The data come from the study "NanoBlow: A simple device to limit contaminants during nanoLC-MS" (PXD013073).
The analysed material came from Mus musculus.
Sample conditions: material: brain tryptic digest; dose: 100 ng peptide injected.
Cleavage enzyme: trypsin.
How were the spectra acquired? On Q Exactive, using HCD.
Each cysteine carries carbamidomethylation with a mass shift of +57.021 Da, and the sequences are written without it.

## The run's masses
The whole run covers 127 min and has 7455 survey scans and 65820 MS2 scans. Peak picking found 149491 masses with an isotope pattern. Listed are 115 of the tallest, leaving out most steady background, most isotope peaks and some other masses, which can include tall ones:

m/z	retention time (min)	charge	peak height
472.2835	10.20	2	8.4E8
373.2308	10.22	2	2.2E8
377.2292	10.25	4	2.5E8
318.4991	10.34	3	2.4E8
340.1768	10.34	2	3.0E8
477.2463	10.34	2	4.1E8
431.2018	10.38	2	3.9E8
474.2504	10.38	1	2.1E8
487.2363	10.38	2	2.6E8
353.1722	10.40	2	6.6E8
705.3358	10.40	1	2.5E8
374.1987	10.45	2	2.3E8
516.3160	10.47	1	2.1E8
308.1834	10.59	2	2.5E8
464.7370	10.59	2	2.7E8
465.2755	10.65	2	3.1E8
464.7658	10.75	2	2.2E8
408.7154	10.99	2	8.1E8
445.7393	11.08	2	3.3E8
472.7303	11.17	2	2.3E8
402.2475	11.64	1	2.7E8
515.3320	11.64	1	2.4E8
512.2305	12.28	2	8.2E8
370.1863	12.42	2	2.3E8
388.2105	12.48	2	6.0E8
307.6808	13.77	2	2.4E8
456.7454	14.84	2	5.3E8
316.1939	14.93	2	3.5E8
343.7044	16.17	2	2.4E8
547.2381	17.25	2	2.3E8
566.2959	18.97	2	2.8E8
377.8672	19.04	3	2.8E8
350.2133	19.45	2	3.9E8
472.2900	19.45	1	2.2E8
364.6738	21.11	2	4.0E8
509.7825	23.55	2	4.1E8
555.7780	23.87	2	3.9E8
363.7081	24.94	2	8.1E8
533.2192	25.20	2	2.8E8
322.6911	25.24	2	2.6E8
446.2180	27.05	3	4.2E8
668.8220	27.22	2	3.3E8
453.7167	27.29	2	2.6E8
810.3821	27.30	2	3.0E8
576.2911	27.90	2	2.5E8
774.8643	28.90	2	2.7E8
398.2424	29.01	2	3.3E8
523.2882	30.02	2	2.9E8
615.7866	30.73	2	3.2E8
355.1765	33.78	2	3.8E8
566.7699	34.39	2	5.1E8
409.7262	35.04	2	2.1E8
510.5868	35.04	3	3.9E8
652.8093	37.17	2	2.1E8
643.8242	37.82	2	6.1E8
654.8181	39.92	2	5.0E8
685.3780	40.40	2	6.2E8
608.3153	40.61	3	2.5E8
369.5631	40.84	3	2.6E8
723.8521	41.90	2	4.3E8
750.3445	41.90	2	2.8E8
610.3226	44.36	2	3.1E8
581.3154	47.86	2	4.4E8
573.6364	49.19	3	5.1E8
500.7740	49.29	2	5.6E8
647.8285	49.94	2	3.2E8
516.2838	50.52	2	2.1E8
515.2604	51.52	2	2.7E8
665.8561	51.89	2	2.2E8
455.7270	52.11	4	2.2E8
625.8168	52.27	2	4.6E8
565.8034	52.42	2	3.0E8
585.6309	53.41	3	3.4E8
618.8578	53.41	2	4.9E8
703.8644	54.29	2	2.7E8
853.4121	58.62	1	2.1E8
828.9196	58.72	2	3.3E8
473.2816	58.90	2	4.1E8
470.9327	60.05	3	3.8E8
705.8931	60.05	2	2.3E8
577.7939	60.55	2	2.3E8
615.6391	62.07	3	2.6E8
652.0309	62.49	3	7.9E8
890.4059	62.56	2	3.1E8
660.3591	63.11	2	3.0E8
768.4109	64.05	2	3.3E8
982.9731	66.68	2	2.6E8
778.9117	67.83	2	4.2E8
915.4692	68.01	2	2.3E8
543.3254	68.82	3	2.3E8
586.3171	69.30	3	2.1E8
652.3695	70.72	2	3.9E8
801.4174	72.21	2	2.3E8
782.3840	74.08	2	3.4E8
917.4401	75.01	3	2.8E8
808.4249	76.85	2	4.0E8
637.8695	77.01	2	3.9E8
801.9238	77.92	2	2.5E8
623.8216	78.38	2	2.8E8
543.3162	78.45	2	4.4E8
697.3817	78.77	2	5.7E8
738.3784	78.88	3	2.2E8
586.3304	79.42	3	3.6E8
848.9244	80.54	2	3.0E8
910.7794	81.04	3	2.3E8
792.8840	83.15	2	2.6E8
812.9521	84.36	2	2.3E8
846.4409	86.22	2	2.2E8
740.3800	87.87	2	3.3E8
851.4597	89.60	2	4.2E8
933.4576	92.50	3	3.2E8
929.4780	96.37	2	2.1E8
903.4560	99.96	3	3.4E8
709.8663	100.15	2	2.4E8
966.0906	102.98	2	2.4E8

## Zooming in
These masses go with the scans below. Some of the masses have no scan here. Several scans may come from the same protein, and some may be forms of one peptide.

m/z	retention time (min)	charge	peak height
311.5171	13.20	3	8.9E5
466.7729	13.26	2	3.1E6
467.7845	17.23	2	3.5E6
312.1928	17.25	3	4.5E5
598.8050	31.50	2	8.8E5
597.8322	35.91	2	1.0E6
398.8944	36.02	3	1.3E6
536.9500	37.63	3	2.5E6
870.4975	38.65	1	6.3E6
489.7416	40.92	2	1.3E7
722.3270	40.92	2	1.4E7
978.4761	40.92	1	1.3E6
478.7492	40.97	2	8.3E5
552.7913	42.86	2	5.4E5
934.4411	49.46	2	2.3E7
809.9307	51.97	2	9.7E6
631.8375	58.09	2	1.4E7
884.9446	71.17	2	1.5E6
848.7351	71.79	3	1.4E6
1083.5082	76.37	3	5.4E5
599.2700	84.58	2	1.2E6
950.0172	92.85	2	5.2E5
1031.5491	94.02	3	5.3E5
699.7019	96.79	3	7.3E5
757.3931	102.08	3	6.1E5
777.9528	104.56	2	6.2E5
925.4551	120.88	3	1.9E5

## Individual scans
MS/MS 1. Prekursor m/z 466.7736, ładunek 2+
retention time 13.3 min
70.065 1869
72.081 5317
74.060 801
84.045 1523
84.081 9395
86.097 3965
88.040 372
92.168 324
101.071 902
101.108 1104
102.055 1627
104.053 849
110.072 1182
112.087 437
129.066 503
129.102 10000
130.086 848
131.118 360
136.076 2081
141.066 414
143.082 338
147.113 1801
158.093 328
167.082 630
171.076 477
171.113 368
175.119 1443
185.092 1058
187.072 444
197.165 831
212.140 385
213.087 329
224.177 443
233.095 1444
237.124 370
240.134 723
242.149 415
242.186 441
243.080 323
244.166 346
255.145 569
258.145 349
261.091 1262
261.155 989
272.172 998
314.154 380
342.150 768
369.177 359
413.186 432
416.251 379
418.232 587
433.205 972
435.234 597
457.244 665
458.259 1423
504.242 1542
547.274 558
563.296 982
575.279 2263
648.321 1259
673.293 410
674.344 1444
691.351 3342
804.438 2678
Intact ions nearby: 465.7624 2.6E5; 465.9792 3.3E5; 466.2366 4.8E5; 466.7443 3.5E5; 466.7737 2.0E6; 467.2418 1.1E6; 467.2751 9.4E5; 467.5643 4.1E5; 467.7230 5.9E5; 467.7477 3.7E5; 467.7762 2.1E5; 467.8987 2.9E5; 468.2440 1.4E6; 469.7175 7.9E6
Marked peaks: [(70.065, "P immonium"), (84.045, "Q-NH3 immonium"), (84.081, "K-NH3 immonium"), (86.097, "L/I immonium"), (101.071, "Q immonium"), (101.108, "a1"), (112.087, "R-NH3 immonium"), (136.076, "Y immonium"), (158.093, "y1-NH3"), (175.119, "y1"), (224.177, "b2-H2O"), (242.186, "b2"), (255.145, "y2-NH3"), (272.172, "y2"), (435.234, "y3"), (458.259, "parent-NH3++"), (563.296, "y4"), (691.351, "y5"), (804.438, "y6")]
First choice: KLQQYPR (0.99)

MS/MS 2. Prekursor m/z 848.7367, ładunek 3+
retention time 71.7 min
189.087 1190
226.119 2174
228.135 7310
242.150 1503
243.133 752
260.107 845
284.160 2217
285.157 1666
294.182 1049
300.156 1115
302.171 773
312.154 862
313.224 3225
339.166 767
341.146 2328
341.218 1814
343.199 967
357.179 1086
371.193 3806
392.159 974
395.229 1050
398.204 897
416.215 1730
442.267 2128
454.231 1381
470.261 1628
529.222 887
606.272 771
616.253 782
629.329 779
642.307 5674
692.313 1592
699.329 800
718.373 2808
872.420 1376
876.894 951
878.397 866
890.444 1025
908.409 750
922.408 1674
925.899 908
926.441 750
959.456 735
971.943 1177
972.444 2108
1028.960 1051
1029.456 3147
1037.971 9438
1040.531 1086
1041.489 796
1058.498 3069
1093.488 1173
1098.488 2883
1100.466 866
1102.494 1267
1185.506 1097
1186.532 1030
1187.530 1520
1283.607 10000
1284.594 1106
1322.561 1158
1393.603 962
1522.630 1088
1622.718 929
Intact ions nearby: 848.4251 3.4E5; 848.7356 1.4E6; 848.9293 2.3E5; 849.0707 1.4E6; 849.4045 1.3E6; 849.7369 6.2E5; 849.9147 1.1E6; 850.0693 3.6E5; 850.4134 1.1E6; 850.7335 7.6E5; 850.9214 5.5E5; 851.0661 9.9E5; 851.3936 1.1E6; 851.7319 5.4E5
Marked peaks: [(228.135, "b3"), (242.150, "int AGL"), (300.156, "int GLE"), (313.224, "a4"), (341.146, "int PQD"), (341.218, "b4"), (357.179, "int QDL"), (371.193, "int AGLE"), (392.159, "y3"), (442.267, "a5"), (454.231, "int PQDL"), (470.261, "b5"), (529.222, "y4"), (616.253, "y5"), (1028.960, "y18-H2O++"), (1029.456, "y18-NH3++"), (1037.971, "y18++"), (1093.488, "y19-H2O++"), (1102.494, "y19++"), (1185.506, "y10"), (1187.530, "y21++"), (1322.561, "y11"), (1393.603, "y12"), (1522.630, "y13")]
First choice: VAGLEPQDLVEAHGTFYTSHCVN (0.99)

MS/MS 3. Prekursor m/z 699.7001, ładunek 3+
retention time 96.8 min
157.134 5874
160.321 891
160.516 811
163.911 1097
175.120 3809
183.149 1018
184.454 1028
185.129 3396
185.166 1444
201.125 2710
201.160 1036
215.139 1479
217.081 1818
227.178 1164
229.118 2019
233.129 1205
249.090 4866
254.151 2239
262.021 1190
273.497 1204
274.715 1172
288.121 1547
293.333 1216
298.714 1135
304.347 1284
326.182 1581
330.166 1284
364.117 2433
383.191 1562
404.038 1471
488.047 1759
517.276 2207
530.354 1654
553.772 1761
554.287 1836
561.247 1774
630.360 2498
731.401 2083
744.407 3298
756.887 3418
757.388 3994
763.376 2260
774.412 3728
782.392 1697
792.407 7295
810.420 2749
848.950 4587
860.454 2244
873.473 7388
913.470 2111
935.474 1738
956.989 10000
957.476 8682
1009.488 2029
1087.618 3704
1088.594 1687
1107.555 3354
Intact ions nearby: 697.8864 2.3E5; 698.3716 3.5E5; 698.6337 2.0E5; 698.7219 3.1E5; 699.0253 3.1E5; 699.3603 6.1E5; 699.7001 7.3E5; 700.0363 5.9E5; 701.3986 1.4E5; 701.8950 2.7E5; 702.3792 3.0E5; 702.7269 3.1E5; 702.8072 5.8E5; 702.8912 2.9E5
Marked peaks: no assignments
First choice: no reliable match

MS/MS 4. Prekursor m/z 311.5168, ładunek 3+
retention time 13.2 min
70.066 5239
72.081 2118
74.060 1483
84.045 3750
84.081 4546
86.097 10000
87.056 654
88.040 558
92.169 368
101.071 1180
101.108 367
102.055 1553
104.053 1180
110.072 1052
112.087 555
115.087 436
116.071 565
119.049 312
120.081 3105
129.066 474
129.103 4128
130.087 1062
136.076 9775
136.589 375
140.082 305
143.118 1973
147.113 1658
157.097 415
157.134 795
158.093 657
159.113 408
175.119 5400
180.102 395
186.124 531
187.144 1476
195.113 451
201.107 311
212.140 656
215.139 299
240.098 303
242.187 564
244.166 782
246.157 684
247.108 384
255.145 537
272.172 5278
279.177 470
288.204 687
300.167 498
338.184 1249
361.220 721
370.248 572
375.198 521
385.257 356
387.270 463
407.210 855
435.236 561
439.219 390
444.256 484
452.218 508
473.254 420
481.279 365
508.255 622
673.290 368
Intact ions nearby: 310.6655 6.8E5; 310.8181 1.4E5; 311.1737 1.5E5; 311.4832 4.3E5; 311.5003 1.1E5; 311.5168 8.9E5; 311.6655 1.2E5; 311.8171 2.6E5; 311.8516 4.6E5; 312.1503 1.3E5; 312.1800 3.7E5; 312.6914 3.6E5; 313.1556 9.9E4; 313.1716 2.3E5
The same neutral mass as scan 1, at another charge and at about the same time. Shared peaks include scan 1's b2, y1, y2 and y3.
Marked peaks: [(70.066, "P immonium"), (84.045, "Q-NH3 immonium"), (84.081, "K-NH3 immonium"), (86.097, "L/I immonium"), (101.071, "Q immonium"), (101.108, "a1"), (112.087, "R-NH3 immonium"), (136.076, "Y immonium"), (136.589, "y2++"), (158.093, "y1-NH3"), (175.119, "y1"), (242.187, "b2"), (255.145, "y2-NH3"), (272.172, "y2"), (370.248, "b3"), (435.236, "y3"), (481.279, "b4-NH3")]
First choice: KLQQYPR (0.90)

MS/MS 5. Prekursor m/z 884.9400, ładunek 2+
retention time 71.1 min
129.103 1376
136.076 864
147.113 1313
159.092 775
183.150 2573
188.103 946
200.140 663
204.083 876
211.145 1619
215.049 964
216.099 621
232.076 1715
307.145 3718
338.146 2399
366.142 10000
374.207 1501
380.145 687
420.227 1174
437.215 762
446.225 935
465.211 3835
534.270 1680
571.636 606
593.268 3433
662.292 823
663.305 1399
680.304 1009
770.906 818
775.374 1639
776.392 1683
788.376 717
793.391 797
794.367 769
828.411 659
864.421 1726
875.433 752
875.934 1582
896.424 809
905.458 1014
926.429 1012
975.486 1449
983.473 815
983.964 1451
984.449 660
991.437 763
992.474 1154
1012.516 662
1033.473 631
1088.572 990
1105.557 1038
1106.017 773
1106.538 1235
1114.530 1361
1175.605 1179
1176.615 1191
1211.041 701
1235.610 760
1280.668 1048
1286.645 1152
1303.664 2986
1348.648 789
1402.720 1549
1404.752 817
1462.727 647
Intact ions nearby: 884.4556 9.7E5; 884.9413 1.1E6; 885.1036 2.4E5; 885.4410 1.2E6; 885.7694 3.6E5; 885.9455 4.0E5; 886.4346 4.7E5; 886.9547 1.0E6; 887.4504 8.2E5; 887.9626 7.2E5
Marked peaks: [(129.103, "y1-H2O"), (147.113, "y1"), (307.145, "y2"), (420.227, "y3"), (534.270, "y4"), (663.305, "y5"), (776.392, "y6"), (794.367, "b7"), (875.934, "parent-H2O++"), (975.486, "y8"), (1088.572, "y9"), (1106.538, "b10"), (1175.605, "y10"), (1176.615, "y10 M+1"), (1235.610, "b11"), (1286.645, "y11-NH3"), (1303.664, "y11"), (1402.720, "y12"), (1462.727, "b13")]
First choice: [+43.0058]-ADHVQSLAQLENLCK (0.75)

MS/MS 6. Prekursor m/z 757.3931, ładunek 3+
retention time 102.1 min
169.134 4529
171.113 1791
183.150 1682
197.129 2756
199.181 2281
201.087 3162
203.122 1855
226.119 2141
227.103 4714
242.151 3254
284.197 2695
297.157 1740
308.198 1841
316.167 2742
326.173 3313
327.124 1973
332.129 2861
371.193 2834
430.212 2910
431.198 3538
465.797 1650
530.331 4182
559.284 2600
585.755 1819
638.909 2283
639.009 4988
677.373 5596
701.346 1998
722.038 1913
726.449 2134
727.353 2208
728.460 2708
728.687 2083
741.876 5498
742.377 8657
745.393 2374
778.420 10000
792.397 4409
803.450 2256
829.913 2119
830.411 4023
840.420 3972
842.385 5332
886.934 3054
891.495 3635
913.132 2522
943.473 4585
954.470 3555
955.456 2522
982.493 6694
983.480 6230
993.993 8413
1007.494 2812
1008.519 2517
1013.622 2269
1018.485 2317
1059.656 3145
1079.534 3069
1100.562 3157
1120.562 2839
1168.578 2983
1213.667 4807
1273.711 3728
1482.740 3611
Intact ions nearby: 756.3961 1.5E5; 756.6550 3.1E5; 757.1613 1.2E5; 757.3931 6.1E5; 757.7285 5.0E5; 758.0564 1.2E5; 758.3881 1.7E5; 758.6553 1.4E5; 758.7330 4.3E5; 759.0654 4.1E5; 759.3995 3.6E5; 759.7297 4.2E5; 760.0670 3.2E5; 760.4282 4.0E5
Marked peaks: [(171.113, "b2"), (284.197, "b3"), (677.373, "y6"), (778.420, "y7"), (829.913, "y16++"), (830.411, "y16++ M+1"), (891.495, "y8"), (943.473, "y18++"), (993.993, "y19++")]
First choice: LGITNLCVIGGDGSLTGANLFR and a sodium ion in place of a proton (+21.982 Da), position not fixed by the fragments (0.40)

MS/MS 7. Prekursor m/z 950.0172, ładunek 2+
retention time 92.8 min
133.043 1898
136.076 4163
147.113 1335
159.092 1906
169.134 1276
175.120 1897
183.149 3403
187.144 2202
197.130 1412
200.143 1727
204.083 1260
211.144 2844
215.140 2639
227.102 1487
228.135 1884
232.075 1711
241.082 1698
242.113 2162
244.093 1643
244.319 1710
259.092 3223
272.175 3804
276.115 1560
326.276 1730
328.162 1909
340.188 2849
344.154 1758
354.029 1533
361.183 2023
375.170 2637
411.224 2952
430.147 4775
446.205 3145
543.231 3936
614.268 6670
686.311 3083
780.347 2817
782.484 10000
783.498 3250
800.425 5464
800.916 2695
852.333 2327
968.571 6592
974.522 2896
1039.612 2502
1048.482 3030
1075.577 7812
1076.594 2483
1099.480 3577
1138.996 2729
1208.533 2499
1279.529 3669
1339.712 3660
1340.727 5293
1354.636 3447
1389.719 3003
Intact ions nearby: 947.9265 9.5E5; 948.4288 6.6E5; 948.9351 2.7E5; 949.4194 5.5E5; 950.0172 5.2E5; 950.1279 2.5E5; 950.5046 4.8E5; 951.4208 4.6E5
Marked peaks: no assignments
First choice: unassigned

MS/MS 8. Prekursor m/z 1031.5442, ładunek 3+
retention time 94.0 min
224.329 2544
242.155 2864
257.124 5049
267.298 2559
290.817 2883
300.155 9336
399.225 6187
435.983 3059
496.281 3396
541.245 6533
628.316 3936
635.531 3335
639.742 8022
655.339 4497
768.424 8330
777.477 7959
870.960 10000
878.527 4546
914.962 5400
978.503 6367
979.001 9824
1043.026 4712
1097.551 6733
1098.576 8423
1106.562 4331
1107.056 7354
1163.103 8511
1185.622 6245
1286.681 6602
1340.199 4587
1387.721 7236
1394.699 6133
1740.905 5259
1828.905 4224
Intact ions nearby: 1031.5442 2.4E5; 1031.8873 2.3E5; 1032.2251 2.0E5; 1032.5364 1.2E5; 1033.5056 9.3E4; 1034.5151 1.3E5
Marked peaks: [(257.124, "int QQ"), (300.155, "b3"), (399.225, "b4"), (655.339, "b6"), (768.424, "b7"), (777.477, "y7"), (870.960, "y17++"), (878.527, "y8"), (978.503, "y20++"), (979.001, "y20++ M+1"), (1097.551, "y22-H2O++"), (1106.562, "y22++"), (1107.056, "y22++ M+1"), (1163.103, "y23++"), (1185.622, "y11"), (1286.681, "y12"), (1387.721, "y13"), (1740.905, "y17")]
First choice: ADIVQQLLQQGASPNAATTSGYTPLHLAAR (0.90)

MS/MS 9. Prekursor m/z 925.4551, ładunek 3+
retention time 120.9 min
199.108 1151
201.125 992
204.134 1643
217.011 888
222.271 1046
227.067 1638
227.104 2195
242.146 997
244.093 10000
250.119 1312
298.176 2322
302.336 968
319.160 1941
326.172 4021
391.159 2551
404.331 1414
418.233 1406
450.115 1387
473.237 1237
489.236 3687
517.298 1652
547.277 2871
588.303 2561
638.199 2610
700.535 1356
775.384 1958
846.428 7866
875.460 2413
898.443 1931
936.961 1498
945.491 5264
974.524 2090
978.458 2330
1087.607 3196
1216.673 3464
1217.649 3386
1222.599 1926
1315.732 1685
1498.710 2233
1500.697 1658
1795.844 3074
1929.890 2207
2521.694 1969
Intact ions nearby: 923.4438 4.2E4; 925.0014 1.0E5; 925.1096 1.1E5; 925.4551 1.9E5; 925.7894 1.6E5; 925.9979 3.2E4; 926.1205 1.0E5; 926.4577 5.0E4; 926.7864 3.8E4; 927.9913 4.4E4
Marked peaks: [(199.108, "int PT"), (201.125, "int TV"), (204.134, "y2"), (227.067, "b2-NH3"), (227.104, "int PE"), (244.093, "b2"), (298.176, "int VPT"), (319.160, "y3"), (326.172, "int PEV"), (391.159, "b3"), (418.233, "y4"), (473.237, "int FPEV"), (489.236, "int PEVY"), (547.277, "y5"), (588.303, "int PEVYV"), (775.384, "y7"), (846.428, "y8"), (898.443, "y16++"), (945.491, "y9"), (978.458, "b8"), (1222.599, "y11"), (1498.710, "y13")]
First choice: DQFPEVYVPTVFENYVADIEVDGK via the M+1 peak (0.90)

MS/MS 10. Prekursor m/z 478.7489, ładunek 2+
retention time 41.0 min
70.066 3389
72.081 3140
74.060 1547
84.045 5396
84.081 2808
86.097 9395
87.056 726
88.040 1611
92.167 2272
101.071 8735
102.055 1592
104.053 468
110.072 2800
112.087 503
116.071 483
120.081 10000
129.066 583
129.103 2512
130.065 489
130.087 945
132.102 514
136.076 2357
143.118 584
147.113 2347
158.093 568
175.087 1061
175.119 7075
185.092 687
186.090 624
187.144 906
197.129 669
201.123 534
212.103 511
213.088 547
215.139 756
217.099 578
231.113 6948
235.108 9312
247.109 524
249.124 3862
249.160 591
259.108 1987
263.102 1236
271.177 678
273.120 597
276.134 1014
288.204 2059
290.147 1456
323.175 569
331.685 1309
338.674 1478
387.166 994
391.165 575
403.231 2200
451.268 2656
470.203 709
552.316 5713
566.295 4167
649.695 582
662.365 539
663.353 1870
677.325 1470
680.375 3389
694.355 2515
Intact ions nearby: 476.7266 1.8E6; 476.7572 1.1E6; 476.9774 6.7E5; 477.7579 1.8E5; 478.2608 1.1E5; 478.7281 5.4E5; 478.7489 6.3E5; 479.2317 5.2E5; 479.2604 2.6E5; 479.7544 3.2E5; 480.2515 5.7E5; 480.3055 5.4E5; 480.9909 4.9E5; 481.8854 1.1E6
Marked peaks: [(74.060, "T immonium"), (84.045, "E-H2O immonium"), (86.097, "L/I immonium"), (101.071, "Q immonium"), (102.055, "a1"), (112.087, "R-NH3 immonium"), (120.081, "F immonium"), (136.076, "Y immonium"), (158.093, "y1-NH3"), (175.119, "y1"), (249.124, "a2"), (259.108, "b2-H2O"), (271.177, "y2-NH3"), (288.204, "y2"), (331.685, "y5-H2O++"), (387.166, "b3-H2O"), (451.268, "y3"), (552.316, "y4"), (662.365, "y5-H2O"), (663.353, "y5-NH3"), (680.375, "y5")]
First choice: EFQTYIR (0.99)

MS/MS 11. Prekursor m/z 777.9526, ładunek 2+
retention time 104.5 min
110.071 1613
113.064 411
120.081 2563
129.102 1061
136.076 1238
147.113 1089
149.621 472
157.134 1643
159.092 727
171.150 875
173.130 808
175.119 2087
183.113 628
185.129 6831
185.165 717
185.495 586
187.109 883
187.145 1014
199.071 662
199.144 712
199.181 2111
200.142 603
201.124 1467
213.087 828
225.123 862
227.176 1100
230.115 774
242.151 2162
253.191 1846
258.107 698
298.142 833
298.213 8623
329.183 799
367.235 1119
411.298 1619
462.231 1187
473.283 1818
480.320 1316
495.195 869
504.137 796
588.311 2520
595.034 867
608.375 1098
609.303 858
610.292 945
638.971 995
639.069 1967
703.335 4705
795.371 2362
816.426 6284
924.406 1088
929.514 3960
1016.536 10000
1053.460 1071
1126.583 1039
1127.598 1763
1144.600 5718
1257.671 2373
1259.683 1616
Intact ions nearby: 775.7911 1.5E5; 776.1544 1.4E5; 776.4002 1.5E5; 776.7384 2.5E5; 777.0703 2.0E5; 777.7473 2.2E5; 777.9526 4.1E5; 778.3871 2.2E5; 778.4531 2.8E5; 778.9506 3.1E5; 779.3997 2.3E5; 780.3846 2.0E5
Marked peaks: [(157.134, "a2"), (173.130, "int SL-CO"), (175.119, "y1"), (183.113, "int SL-H2O"), (185.129, "b2"), (199.181, "int LL-CO"), (201.124, "int SL"), (227.176, "int LL"), (242.151, "int LQ"), (298.213, "b3"), (329.183, "int LQS"), (411.298, "b4"), (473.283, "y4"), (588.311, "y5"), (608.375, "b6-H2O"), (703.335, "y6"), (816.426, "y7"), (929.514, "y8"), (1016.536, "y9"), (1126.583, "y10-H2O"), (1144.600, "y10"), (1257.671, "y11")]
First choice: IALLQSLLDDANLR (0.99)

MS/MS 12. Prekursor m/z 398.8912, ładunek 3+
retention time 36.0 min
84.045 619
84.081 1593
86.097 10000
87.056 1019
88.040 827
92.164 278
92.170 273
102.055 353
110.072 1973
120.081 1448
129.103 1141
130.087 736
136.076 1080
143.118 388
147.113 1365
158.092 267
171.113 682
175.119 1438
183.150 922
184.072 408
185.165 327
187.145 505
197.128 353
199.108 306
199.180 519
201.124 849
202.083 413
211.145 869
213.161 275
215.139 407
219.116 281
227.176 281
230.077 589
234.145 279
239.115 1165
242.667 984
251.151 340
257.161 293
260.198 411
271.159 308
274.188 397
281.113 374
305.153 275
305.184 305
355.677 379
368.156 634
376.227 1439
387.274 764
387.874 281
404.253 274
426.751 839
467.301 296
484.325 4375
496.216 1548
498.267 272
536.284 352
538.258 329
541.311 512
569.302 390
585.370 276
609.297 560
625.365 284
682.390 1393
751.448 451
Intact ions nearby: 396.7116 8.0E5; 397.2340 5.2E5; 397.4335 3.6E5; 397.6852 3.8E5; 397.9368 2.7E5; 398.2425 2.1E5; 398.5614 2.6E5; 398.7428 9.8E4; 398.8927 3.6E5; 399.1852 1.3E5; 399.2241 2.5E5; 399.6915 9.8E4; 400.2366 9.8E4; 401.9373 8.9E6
Marked peaks: [(84.081, "K-NH3 immonium"), (86.097, "L/I immonium"), (87.056, "a1"), (88.040, "D immonium"), (110.072, "H immonium"), (129.103, "y1-H2O"), (130.087, "y1-NH3"), (147.113, "y1"), (202.083, "a2"), (230.077, "b2"), (234.145, "y2"), (271.159, "y5++"), (305.184, "y3"), (376.227, "y7++"), (404.253, "y4"), (426.751, "y8++"), (541.311, "y5"), (751.448, "y7")]
First choice: NDITPLHVASK (0.99)

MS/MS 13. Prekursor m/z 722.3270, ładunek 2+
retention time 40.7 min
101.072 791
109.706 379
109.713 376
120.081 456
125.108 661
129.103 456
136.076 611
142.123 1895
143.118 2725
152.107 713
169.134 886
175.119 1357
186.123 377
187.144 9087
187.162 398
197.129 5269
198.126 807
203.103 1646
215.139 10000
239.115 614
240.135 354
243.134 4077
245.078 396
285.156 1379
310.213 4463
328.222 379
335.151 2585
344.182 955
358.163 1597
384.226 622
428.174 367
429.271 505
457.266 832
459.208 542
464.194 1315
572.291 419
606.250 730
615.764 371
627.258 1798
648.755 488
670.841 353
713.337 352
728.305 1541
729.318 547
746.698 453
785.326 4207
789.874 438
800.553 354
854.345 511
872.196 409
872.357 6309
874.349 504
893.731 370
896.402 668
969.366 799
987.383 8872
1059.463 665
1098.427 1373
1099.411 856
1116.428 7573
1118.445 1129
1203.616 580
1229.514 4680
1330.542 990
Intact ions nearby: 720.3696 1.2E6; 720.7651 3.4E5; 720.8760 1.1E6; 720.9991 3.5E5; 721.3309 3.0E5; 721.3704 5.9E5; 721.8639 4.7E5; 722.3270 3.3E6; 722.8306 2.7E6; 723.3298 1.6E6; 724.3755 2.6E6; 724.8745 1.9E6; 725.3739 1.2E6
Marked peaks: [(136.076, "Y immonium"), (175.119, "y1"), (187.144, "a2"), (197.129, "b2-H2O"), (215.139, "b2"), (243.134, "int LE"), (245.078, "int ED"), (310.213, "b3-H2O"), (328.222, "b3"), (335.151, "y2"), (344.182, "int TLE"), (358.163, "int LED"), (428.174, "y7-NH3++"), (429.271, "a4"), (457.266, "b4"), (459.208, "int TLED"), (464.194, "y3"), (572.291, "b5"), (606.250, "y10-H2O++"), (627.258, "y4"), (728.305, "y5"), (785.326, "y6"), (854.345, "y7-H2O"), (872.357, "y7"), (969.366, "y8-H2O"), (987.383, "y8"), (1098.427, "y9-H2O"), (1099.411, "y9-NH3"), (1116.428, "y9"), (1229.514, "y10")]
First choice: LTLEDSGTYECR (0.99)

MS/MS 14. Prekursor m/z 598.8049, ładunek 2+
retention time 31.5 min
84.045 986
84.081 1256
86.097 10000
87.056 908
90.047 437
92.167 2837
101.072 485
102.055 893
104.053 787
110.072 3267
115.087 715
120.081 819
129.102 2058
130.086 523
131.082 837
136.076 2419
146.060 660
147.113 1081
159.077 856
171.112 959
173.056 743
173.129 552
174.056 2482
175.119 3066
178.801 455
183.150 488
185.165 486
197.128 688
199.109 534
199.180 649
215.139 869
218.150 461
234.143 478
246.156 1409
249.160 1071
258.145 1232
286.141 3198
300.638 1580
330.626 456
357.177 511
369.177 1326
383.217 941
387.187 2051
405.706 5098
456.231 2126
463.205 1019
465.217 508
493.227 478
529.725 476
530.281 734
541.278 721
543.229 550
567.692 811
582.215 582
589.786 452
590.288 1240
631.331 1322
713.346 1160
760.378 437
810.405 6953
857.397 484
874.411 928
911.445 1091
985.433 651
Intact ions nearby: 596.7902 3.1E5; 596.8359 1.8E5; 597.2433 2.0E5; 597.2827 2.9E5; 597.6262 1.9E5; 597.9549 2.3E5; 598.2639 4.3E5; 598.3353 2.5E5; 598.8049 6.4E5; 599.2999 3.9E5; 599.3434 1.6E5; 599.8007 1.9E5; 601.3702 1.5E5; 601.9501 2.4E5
Marked peaks: [(86.097, "L/I immonium"), (110.072, "H immonium"), (171.112, "int GL"), (173.056, "b2"), (175.119, "y1"), (197.128, "int LT-H2O"), (199.109, "int TP"), (215.139, "int LT"), (246.156, "y2"), (258.145, "a3"), (286.141, "b3"), (300.638, "y5++"), (357.177, "y6++"), (369.177, "b4-H2O"), (387.187, "b4"), (405.706, "y7++"), (456.231, "y8++"), (463.205, "y4"), (541.278, "y10++"), (589.786, "parent-H2O++"), (590.288, "parent-NH3++"), (713.346, "y6"), (810.405, "y7"), (911.445, "y8")]
First choice: DGLTPLHCGAR (0.90)

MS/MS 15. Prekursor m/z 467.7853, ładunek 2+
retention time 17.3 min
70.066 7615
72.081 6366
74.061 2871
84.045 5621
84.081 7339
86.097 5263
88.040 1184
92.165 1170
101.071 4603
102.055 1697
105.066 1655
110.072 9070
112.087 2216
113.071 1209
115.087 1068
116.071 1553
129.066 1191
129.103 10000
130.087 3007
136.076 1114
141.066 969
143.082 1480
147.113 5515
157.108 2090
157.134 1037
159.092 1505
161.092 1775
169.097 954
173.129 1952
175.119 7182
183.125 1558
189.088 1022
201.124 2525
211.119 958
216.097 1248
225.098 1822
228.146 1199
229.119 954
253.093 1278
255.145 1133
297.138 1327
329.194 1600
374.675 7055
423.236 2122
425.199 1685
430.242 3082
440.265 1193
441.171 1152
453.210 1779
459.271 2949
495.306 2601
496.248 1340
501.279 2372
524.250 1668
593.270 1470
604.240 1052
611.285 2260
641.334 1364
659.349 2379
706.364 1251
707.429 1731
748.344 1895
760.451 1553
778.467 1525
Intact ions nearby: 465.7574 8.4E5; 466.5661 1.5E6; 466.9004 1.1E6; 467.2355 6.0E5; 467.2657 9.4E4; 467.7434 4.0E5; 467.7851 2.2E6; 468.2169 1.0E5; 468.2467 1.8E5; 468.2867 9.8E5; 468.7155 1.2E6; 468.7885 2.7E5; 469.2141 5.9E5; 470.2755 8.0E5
Marked peaks: [(70.066, "P immonium"), (72.081, "V immonium"), (112.087, "R-NH3 immonium"), (157.108, "y1-H2O"), (175.119, "y1"), (211.119, "b2-NH3"), (228.146, "b2"), (423.236, "y4-NH3"), (440.265, "y4"), (459.271, "parent-NH3++"), (495.306, "b5"), (707.429, "y7"), (760.451, "b8"), (778.467, "y8")]
First choice: RAPAVPPAR (0.95)

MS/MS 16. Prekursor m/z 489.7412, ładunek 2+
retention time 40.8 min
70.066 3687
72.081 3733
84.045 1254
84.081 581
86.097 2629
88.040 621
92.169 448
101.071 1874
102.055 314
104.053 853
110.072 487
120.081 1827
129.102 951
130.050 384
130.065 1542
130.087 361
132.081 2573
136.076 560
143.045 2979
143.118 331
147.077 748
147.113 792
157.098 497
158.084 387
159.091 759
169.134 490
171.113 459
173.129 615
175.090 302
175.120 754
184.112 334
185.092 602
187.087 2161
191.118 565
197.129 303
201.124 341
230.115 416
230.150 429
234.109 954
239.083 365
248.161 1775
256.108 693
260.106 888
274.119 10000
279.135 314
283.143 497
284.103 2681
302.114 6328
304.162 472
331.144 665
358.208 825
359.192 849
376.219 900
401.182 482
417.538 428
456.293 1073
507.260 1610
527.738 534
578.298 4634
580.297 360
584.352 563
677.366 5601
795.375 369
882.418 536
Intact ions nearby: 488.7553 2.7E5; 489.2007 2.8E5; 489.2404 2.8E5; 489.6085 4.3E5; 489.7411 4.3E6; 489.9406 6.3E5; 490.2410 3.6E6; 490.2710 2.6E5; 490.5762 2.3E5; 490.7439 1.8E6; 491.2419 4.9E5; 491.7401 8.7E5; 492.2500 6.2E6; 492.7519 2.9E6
Marked peaks: [(72.081, "V immonium"), (84.045, "Q-NH3 immonium"), (84.081, "K-NH3 immonium"), (88.040, "a1"), (101.071, "Q immonium"), (104.053, "M immonium"), (129.102, "y1-H2O"), (130.087, "y1-NH3"), (143.118, "int VA-CO"), (147.113, "y1"), (159.091, "W immonium"), (171.113, "int VA"), (230.115, "int QT"), (230.150, "y2-H2O"), (248.161, "y2"), (260.106, "int MQ"), (274.119, "a2"), (284.103, "b2-H2O"), (302.114, "b2"), (331.144, "int AMQ"), (358.208, "y3-H2O"), (359.192, "y3-NH3"), (376.219, "y3"), (401.182, "b3"), (507.260, "y4"), (578.298, "y5"), (677.366, "y6")]
First choice: DWVAMQTK (0.99)

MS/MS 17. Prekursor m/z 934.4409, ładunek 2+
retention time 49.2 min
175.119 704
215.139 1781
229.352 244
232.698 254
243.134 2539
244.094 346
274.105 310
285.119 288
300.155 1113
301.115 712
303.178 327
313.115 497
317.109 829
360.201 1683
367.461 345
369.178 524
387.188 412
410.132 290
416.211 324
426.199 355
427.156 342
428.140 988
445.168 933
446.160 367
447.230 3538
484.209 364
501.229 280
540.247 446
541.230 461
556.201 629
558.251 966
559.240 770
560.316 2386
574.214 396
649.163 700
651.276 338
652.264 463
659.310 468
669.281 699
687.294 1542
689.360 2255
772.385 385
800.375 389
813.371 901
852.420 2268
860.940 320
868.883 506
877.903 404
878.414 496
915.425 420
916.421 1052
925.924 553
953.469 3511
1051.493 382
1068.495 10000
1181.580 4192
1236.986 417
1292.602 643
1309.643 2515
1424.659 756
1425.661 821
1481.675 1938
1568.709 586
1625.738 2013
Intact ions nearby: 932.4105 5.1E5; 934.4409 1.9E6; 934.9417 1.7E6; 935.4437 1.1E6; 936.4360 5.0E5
Marked peaks: [(175.119, "y1"), (215.139, "a2"), (243.134, "b2"), (244.094, "int DQ"), (274.105, "int EGS"), (300.155, "b3"), (301.115, "int GDQ"), (303.178, "y3"), (317.109, "int GSGD"), (360.201, "y4"), (369.178, "b4-H2O"), (387.188, "b4"), (426.199, "b5-H2O"), (447.230, "y5"), (541.230, "b6-H2O"), (559.240, "b6"), (560.316, "y6"), (669.281, "b7-H2O"), (687.294, "b7"), (689.360, "y7"), (772.385, "a8"), (800.375, "b8"), (813.371, "y16++"), (852.420, "y8"), (868.883, "y17-H2O++"), (877.903, "y17++"), (925.924, "parent-NH3++"), (953.469, "y9"), (1068.495, "y10"), (1181.580, "y11"), (1292.602, "y12-NH3"), (1309.643, "y12"), (1424.659, "y13"), (1425.661, "y13 M+1"), (1481.675, "y14"), (1568.709, "y15"), (1625.738, "y16")]
First choice: IEGSGDQIDTYELSGGAR (0.99)

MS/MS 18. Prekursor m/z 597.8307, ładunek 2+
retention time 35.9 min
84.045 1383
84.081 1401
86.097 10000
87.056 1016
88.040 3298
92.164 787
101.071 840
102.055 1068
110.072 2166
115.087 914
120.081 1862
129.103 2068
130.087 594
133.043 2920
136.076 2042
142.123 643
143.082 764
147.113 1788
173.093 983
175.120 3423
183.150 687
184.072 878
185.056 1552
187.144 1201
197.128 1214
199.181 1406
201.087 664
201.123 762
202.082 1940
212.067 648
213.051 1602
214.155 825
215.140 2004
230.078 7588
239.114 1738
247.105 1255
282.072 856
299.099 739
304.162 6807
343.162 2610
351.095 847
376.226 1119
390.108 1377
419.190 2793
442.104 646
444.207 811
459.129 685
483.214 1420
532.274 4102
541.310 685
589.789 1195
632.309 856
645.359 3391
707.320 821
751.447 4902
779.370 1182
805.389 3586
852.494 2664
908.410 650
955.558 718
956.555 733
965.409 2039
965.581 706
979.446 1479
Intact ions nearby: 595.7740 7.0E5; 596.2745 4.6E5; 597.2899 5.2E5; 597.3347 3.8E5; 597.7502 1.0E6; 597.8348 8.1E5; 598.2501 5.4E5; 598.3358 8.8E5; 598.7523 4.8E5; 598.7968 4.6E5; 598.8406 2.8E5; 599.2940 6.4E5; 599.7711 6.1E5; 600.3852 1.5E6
Same neutral mass as scan 12, in a different charge state and at about the same time. Recurring here: that scan's b2, y1, y5, y7 and y7++.
Marked peaks: [(84.081, "K-NH3 immonium"), (86.097, "L/I immonium"), (87.056, "a1"), (88.040, "D immonium"), (110.072, "H immonium"), (129.103, "y1-H2O"), (130.087, "y1-NH3"), (147.113, "y1"), (202.082, "a2"), (212.067, "b2-H2O"), (213.051, "b2-NH3"), (230.078, "b2"), (343.162, "b3"), (376.226, "y7++"), (444.207, "b4"), (541.310, "y5"), (751.447, "y7"), (852.494, "y8"), (965.581, "y9")]
First choice: NDITPLHVASK (0.99)
Further peaks fit a co-eluting peptide: DNCCILDER [z=2] - y1 175.120, y2 304.162, b3 390.108, y3 419.190, y4 532.274, y5 645.359, y6 805.389

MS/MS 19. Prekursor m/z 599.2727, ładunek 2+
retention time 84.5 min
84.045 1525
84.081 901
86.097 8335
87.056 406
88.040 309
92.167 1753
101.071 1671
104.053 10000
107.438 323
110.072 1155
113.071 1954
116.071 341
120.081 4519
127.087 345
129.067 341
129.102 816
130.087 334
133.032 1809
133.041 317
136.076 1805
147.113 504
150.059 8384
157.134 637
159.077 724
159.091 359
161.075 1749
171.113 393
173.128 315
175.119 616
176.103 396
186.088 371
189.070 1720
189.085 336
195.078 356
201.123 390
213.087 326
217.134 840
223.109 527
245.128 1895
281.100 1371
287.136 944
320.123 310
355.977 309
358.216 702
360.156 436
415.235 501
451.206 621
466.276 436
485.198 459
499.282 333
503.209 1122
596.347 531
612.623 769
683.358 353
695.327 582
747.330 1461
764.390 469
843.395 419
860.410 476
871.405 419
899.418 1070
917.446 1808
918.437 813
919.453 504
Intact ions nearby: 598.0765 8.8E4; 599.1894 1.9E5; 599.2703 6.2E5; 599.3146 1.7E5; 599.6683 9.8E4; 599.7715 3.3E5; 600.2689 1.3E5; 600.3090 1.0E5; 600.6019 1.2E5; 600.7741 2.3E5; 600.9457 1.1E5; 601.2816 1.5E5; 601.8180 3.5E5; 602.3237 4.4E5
Marked peaks: [(84.045, "Q-NH3 immonium"), (86.097, "L/I immonium"), (88.040, "D immonium"), (101.071, "Q immonium"), (104.053, "M immonium"), (120.081, "F immonium"), (150.059, "y1"), (159.077, "b2"), (161.075, "int GM-CO"), (171.113, "int LG"), (186.088, "int GQ"), (189.070, "int GM"), (213.087, "int DP"), (217.134, "int PF-CO"), (245.128, "int PF"), (281.100, "y2"), (287.136, "b3"), (358.216, "int PFL"), (360.156, "int DPF"), (415.235, "int PFLG"), (451.206, "y4"), (485.198, "b5-H2O"), (503.209, "b5"), (695.327, "y6"), (747.330, "b7"), (843.395, "b8-NH3"), (860.410, "b8"), (899.418, "b9-H2O"), (917.446, "b9")]
First choice: TGQTDPFLGMM (0.99)

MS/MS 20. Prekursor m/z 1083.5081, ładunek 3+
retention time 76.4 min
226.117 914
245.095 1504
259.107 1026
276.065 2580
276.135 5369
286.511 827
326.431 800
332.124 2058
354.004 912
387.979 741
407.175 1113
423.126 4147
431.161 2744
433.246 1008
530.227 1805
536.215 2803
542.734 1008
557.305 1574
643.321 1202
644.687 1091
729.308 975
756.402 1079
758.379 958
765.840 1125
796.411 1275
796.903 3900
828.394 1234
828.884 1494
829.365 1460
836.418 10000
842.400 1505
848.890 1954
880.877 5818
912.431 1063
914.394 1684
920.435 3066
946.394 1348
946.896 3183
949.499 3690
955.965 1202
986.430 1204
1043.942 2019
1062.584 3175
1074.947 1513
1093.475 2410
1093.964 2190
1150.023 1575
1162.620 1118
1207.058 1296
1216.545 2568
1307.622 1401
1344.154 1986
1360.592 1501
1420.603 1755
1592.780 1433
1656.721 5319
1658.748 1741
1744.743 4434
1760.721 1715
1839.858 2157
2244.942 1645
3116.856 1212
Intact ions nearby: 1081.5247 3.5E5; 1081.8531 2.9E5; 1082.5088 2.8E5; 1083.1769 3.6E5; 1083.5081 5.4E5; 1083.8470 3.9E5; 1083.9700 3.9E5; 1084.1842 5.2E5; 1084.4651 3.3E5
Marked peaks: [(226.117, "int GAP"), (276.065, "b2"), (431.161, "int PM[+15.9949]AD"), (530.227, "int PM[+15.9949]ADV"), (536.215, "b4"), (796.411, "y15++"), (836.418, "y8"), (949.499, "y9"), (986.430, "b18++"), (1043.942, "b19++"), (1062.584, "y10"), (1093.475, "b20++"), (1150.023, "b21++"), (1656.721, "b15")]
First choice: DCFIVYQGHHGDVGAPM[+15.9949]ADVILPGAAYTEK via the M+1 peak (0.30)

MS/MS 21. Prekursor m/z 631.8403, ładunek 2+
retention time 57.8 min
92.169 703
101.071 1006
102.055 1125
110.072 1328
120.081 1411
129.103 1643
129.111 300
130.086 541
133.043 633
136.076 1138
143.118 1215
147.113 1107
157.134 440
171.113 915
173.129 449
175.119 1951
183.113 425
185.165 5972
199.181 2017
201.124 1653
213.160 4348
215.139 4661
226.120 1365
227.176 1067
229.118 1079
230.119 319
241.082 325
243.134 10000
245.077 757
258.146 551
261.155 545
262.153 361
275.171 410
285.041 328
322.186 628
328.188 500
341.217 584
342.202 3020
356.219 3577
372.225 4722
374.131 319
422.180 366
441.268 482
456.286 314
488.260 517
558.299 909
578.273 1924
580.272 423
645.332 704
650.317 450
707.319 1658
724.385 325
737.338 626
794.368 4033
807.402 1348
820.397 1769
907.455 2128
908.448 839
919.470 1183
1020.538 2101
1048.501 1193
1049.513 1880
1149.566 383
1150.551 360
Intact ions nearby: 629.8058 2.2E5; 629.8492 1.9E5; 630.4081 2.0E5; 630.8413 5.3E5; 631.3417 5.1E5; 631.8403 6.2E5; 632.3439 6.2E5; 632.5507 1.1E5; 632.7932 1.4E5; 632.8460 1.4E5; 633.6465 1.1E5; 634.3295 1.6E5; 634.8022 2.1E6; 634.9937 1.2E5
Marked peaks: [(101.071, "Q immonium"), (102.055, "E immonium"), (129.103, "y1-H2O"), (130.086, "y1-NH3"), (136.076, "Y immonium"), (147.113, "y1"), (215.139, "a2"), (243.134, "b2"), (258.146, "y2-NH3"), (275.171, "y2"), (356.219, "b3"), (372.225, "y3"), (650.317, "y5"), (794.368, "y7"), (907.455, "y8"), (1020.538, "y9")]
First choice: IELLGSYDPQK (0.99)

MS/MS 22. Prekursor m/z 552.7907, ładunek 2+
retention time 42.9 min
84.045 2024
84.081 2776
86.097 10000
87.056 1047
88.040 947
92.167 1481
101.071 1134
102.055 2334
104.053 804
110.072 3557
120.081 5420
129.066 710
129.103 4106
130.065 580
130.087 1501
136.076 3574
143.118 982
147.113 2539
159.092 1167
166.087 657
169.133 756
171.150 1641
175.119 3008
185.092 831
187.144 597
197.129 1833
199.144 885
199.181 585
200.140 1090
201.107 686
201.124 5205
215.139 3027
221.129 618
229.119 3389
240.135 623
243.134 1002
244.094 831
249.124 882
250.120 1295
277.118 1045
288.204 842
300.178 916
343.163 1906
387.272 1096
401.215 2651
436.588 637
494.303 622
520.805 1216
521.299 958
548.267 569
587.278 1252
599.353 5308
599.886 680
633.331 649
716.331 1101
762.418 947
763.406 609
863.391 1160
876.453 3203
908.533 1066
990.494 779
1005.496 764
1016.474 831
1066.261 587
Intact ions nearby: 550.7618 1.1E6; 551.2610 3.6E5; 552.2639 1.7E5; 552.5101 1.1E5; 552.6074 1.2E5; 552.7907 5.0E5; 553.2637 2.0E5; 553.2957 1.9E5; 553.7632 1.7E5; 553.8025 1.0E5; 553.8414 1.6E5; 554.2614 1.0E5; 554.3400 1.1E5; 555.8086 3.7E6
Marked peaks: [(84.045, "E-H2O immonium"), (86.097, "L/I immonium"), (87.056, "N immonium"), (88.040, "D immonium"), (102.055, "E immonium"), (136.076, "Y immonium"), (175.119, "y1"), (201.124, "a2"), (229.119, "b2"), (288.204, "y2"), (300.178, "y5++"), (343.163, "b3"), (387.272, "y3"), (599.353, "y5"), (762.418, "y6"), (876.453, "y7"), (1005.496, "y8")]
First choice: VENYPDVIR (0.99)

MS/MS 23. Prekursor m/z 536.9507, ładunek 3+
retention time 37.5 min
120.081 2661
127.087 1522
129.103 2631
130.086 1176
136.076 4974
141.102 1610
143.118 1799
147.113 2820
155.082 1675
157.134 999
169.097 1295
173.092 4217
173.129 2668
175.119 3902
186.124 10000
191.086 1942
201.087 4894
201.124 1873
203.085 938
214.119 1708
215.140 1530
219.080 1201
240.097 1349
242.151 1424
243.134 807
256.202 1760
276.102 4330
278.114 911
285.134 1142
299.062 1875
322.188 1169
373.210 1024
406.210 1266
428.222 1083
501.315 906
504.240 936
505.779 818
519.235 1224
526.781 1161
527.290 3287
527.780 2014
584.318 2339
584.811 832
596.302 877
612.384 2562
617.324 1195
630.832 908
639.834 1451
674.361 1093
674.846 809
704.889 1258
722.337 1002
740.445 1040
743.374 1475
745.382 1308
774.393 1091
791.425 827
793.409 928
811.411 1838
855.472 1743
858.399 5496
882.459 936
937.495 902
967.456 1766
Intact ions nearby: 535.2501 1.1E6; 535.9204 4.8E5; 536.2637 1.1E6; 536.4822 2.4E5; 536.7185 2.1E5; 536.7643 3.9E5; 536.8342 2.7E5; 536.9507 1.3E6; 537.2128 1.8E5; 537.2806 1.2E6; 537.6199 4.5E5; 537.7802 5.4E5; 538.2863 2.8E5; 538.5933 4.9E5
Marked peaks: [(173.092, "a2"), (175.119, "y1"), (201.087, "b2"), (322.188, "int LAH"), (406.210, "y7++"), (428.222, "y4-NH3"), (584.318, "y11++"), (596.302, "b6-H2O"), (639.834, "y12-NH3++"), (674.361, "y6"), (704.889, "y13++"), (793.409, "y7-H2O"), (811.411, "y7"), (882.459, "y8")]
First choice: AELQTALAHTQQAAR (0.80)

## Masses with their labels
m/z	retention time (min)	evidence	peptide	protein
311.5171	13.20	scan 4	KLQQYPR	Dnm1
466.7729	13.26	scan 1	KLQQYPR	Dnm1
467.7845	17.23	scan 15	RAPAVPPAR	Dnm1
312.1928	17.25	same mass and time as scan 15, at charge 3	RAPAVPPAR	Dnm1
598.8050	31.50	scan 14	DGLTPLHCGAR	Ank3
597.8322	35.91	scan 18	NDITPLHVASK	Ank3
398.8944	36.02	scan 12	NDITPLHVASK	Ank3
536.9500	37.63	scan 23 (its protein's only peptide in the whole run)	AELQTALAHTQQAAR (uncertain)	Golga2, if the peptide is right (rests on one peptide)
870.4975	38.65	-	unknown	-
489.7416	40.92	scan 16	DWVAMQTK	Cox4i1
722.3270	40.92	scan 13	LTLEDSGTYECR	Nptn
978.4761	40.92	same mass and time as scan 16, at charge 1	DWVAMQTK	Cox4i1
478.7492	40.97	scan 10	EFQTYIR	Ap3b2
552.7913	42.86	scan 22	VENYPDVIR	Xpo7
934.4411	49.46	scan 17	IEGSGDQIDTYELSGGAR	Dnm1
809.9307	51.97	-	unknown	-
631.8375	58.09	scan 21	IELLGSYDPQK	Acp1
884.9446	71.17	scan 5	[+43.0058]-ADHVQSLAQLENLCK (uncertain)	Xpo7, if the peptide is right
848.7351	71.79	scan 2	VAGLEPQDLVEAHGTFYTSHCVN	Sirt2
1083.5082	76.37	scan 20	DCFIVYQGHHGDVGAPM[+15.9949]ADVILPGAAYTEK via the M+1 peak (only a guess)	Ndufs1, if the peptide is right
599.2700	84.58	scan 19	TGQTDPFLGMM	Sirt2
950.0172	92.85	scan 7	unknown	-
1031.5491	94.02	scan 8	ADIVQQLLQQGASPNAATTSGYTPLHLAAR	Ank3
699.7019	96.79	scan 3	unknown	-
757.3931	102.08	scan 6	LGITNLCVIGGDGSLTGANLFR plus a sodium ion in place of a proton (+21.982 Da), site not determined (only a guess)	Pfkp, if the peptide is right
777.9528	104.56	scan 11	IALLQSLLDDANLR	Hook3
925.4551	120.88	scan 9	DQFPEVYVPTVFENYVADIEVDGK via the M+1 peak	Rhoa

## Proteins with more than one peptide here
- Scans 1, 4, 15 and 17: 3 peptides of Dynamin-1 (Dnm1, P39053). These scans cover residues 344-361, 445-451 and 784-792 of its 867 residues.
- Scans 2 and 19: 2 peptides of NAD-dependent protein deacetylase sirtuin-2 (Sirt2, Q8VDQ8). These scans cover residues 175-197 and 290-300 of its 389 residues.
- Scans 8, 12, 14 and 18: 3 peptides of Ankyrin-3 (Ank3, G5E8K5). These scans cover residues 250-260, 283-293 and 495-524 of its 1961 residues.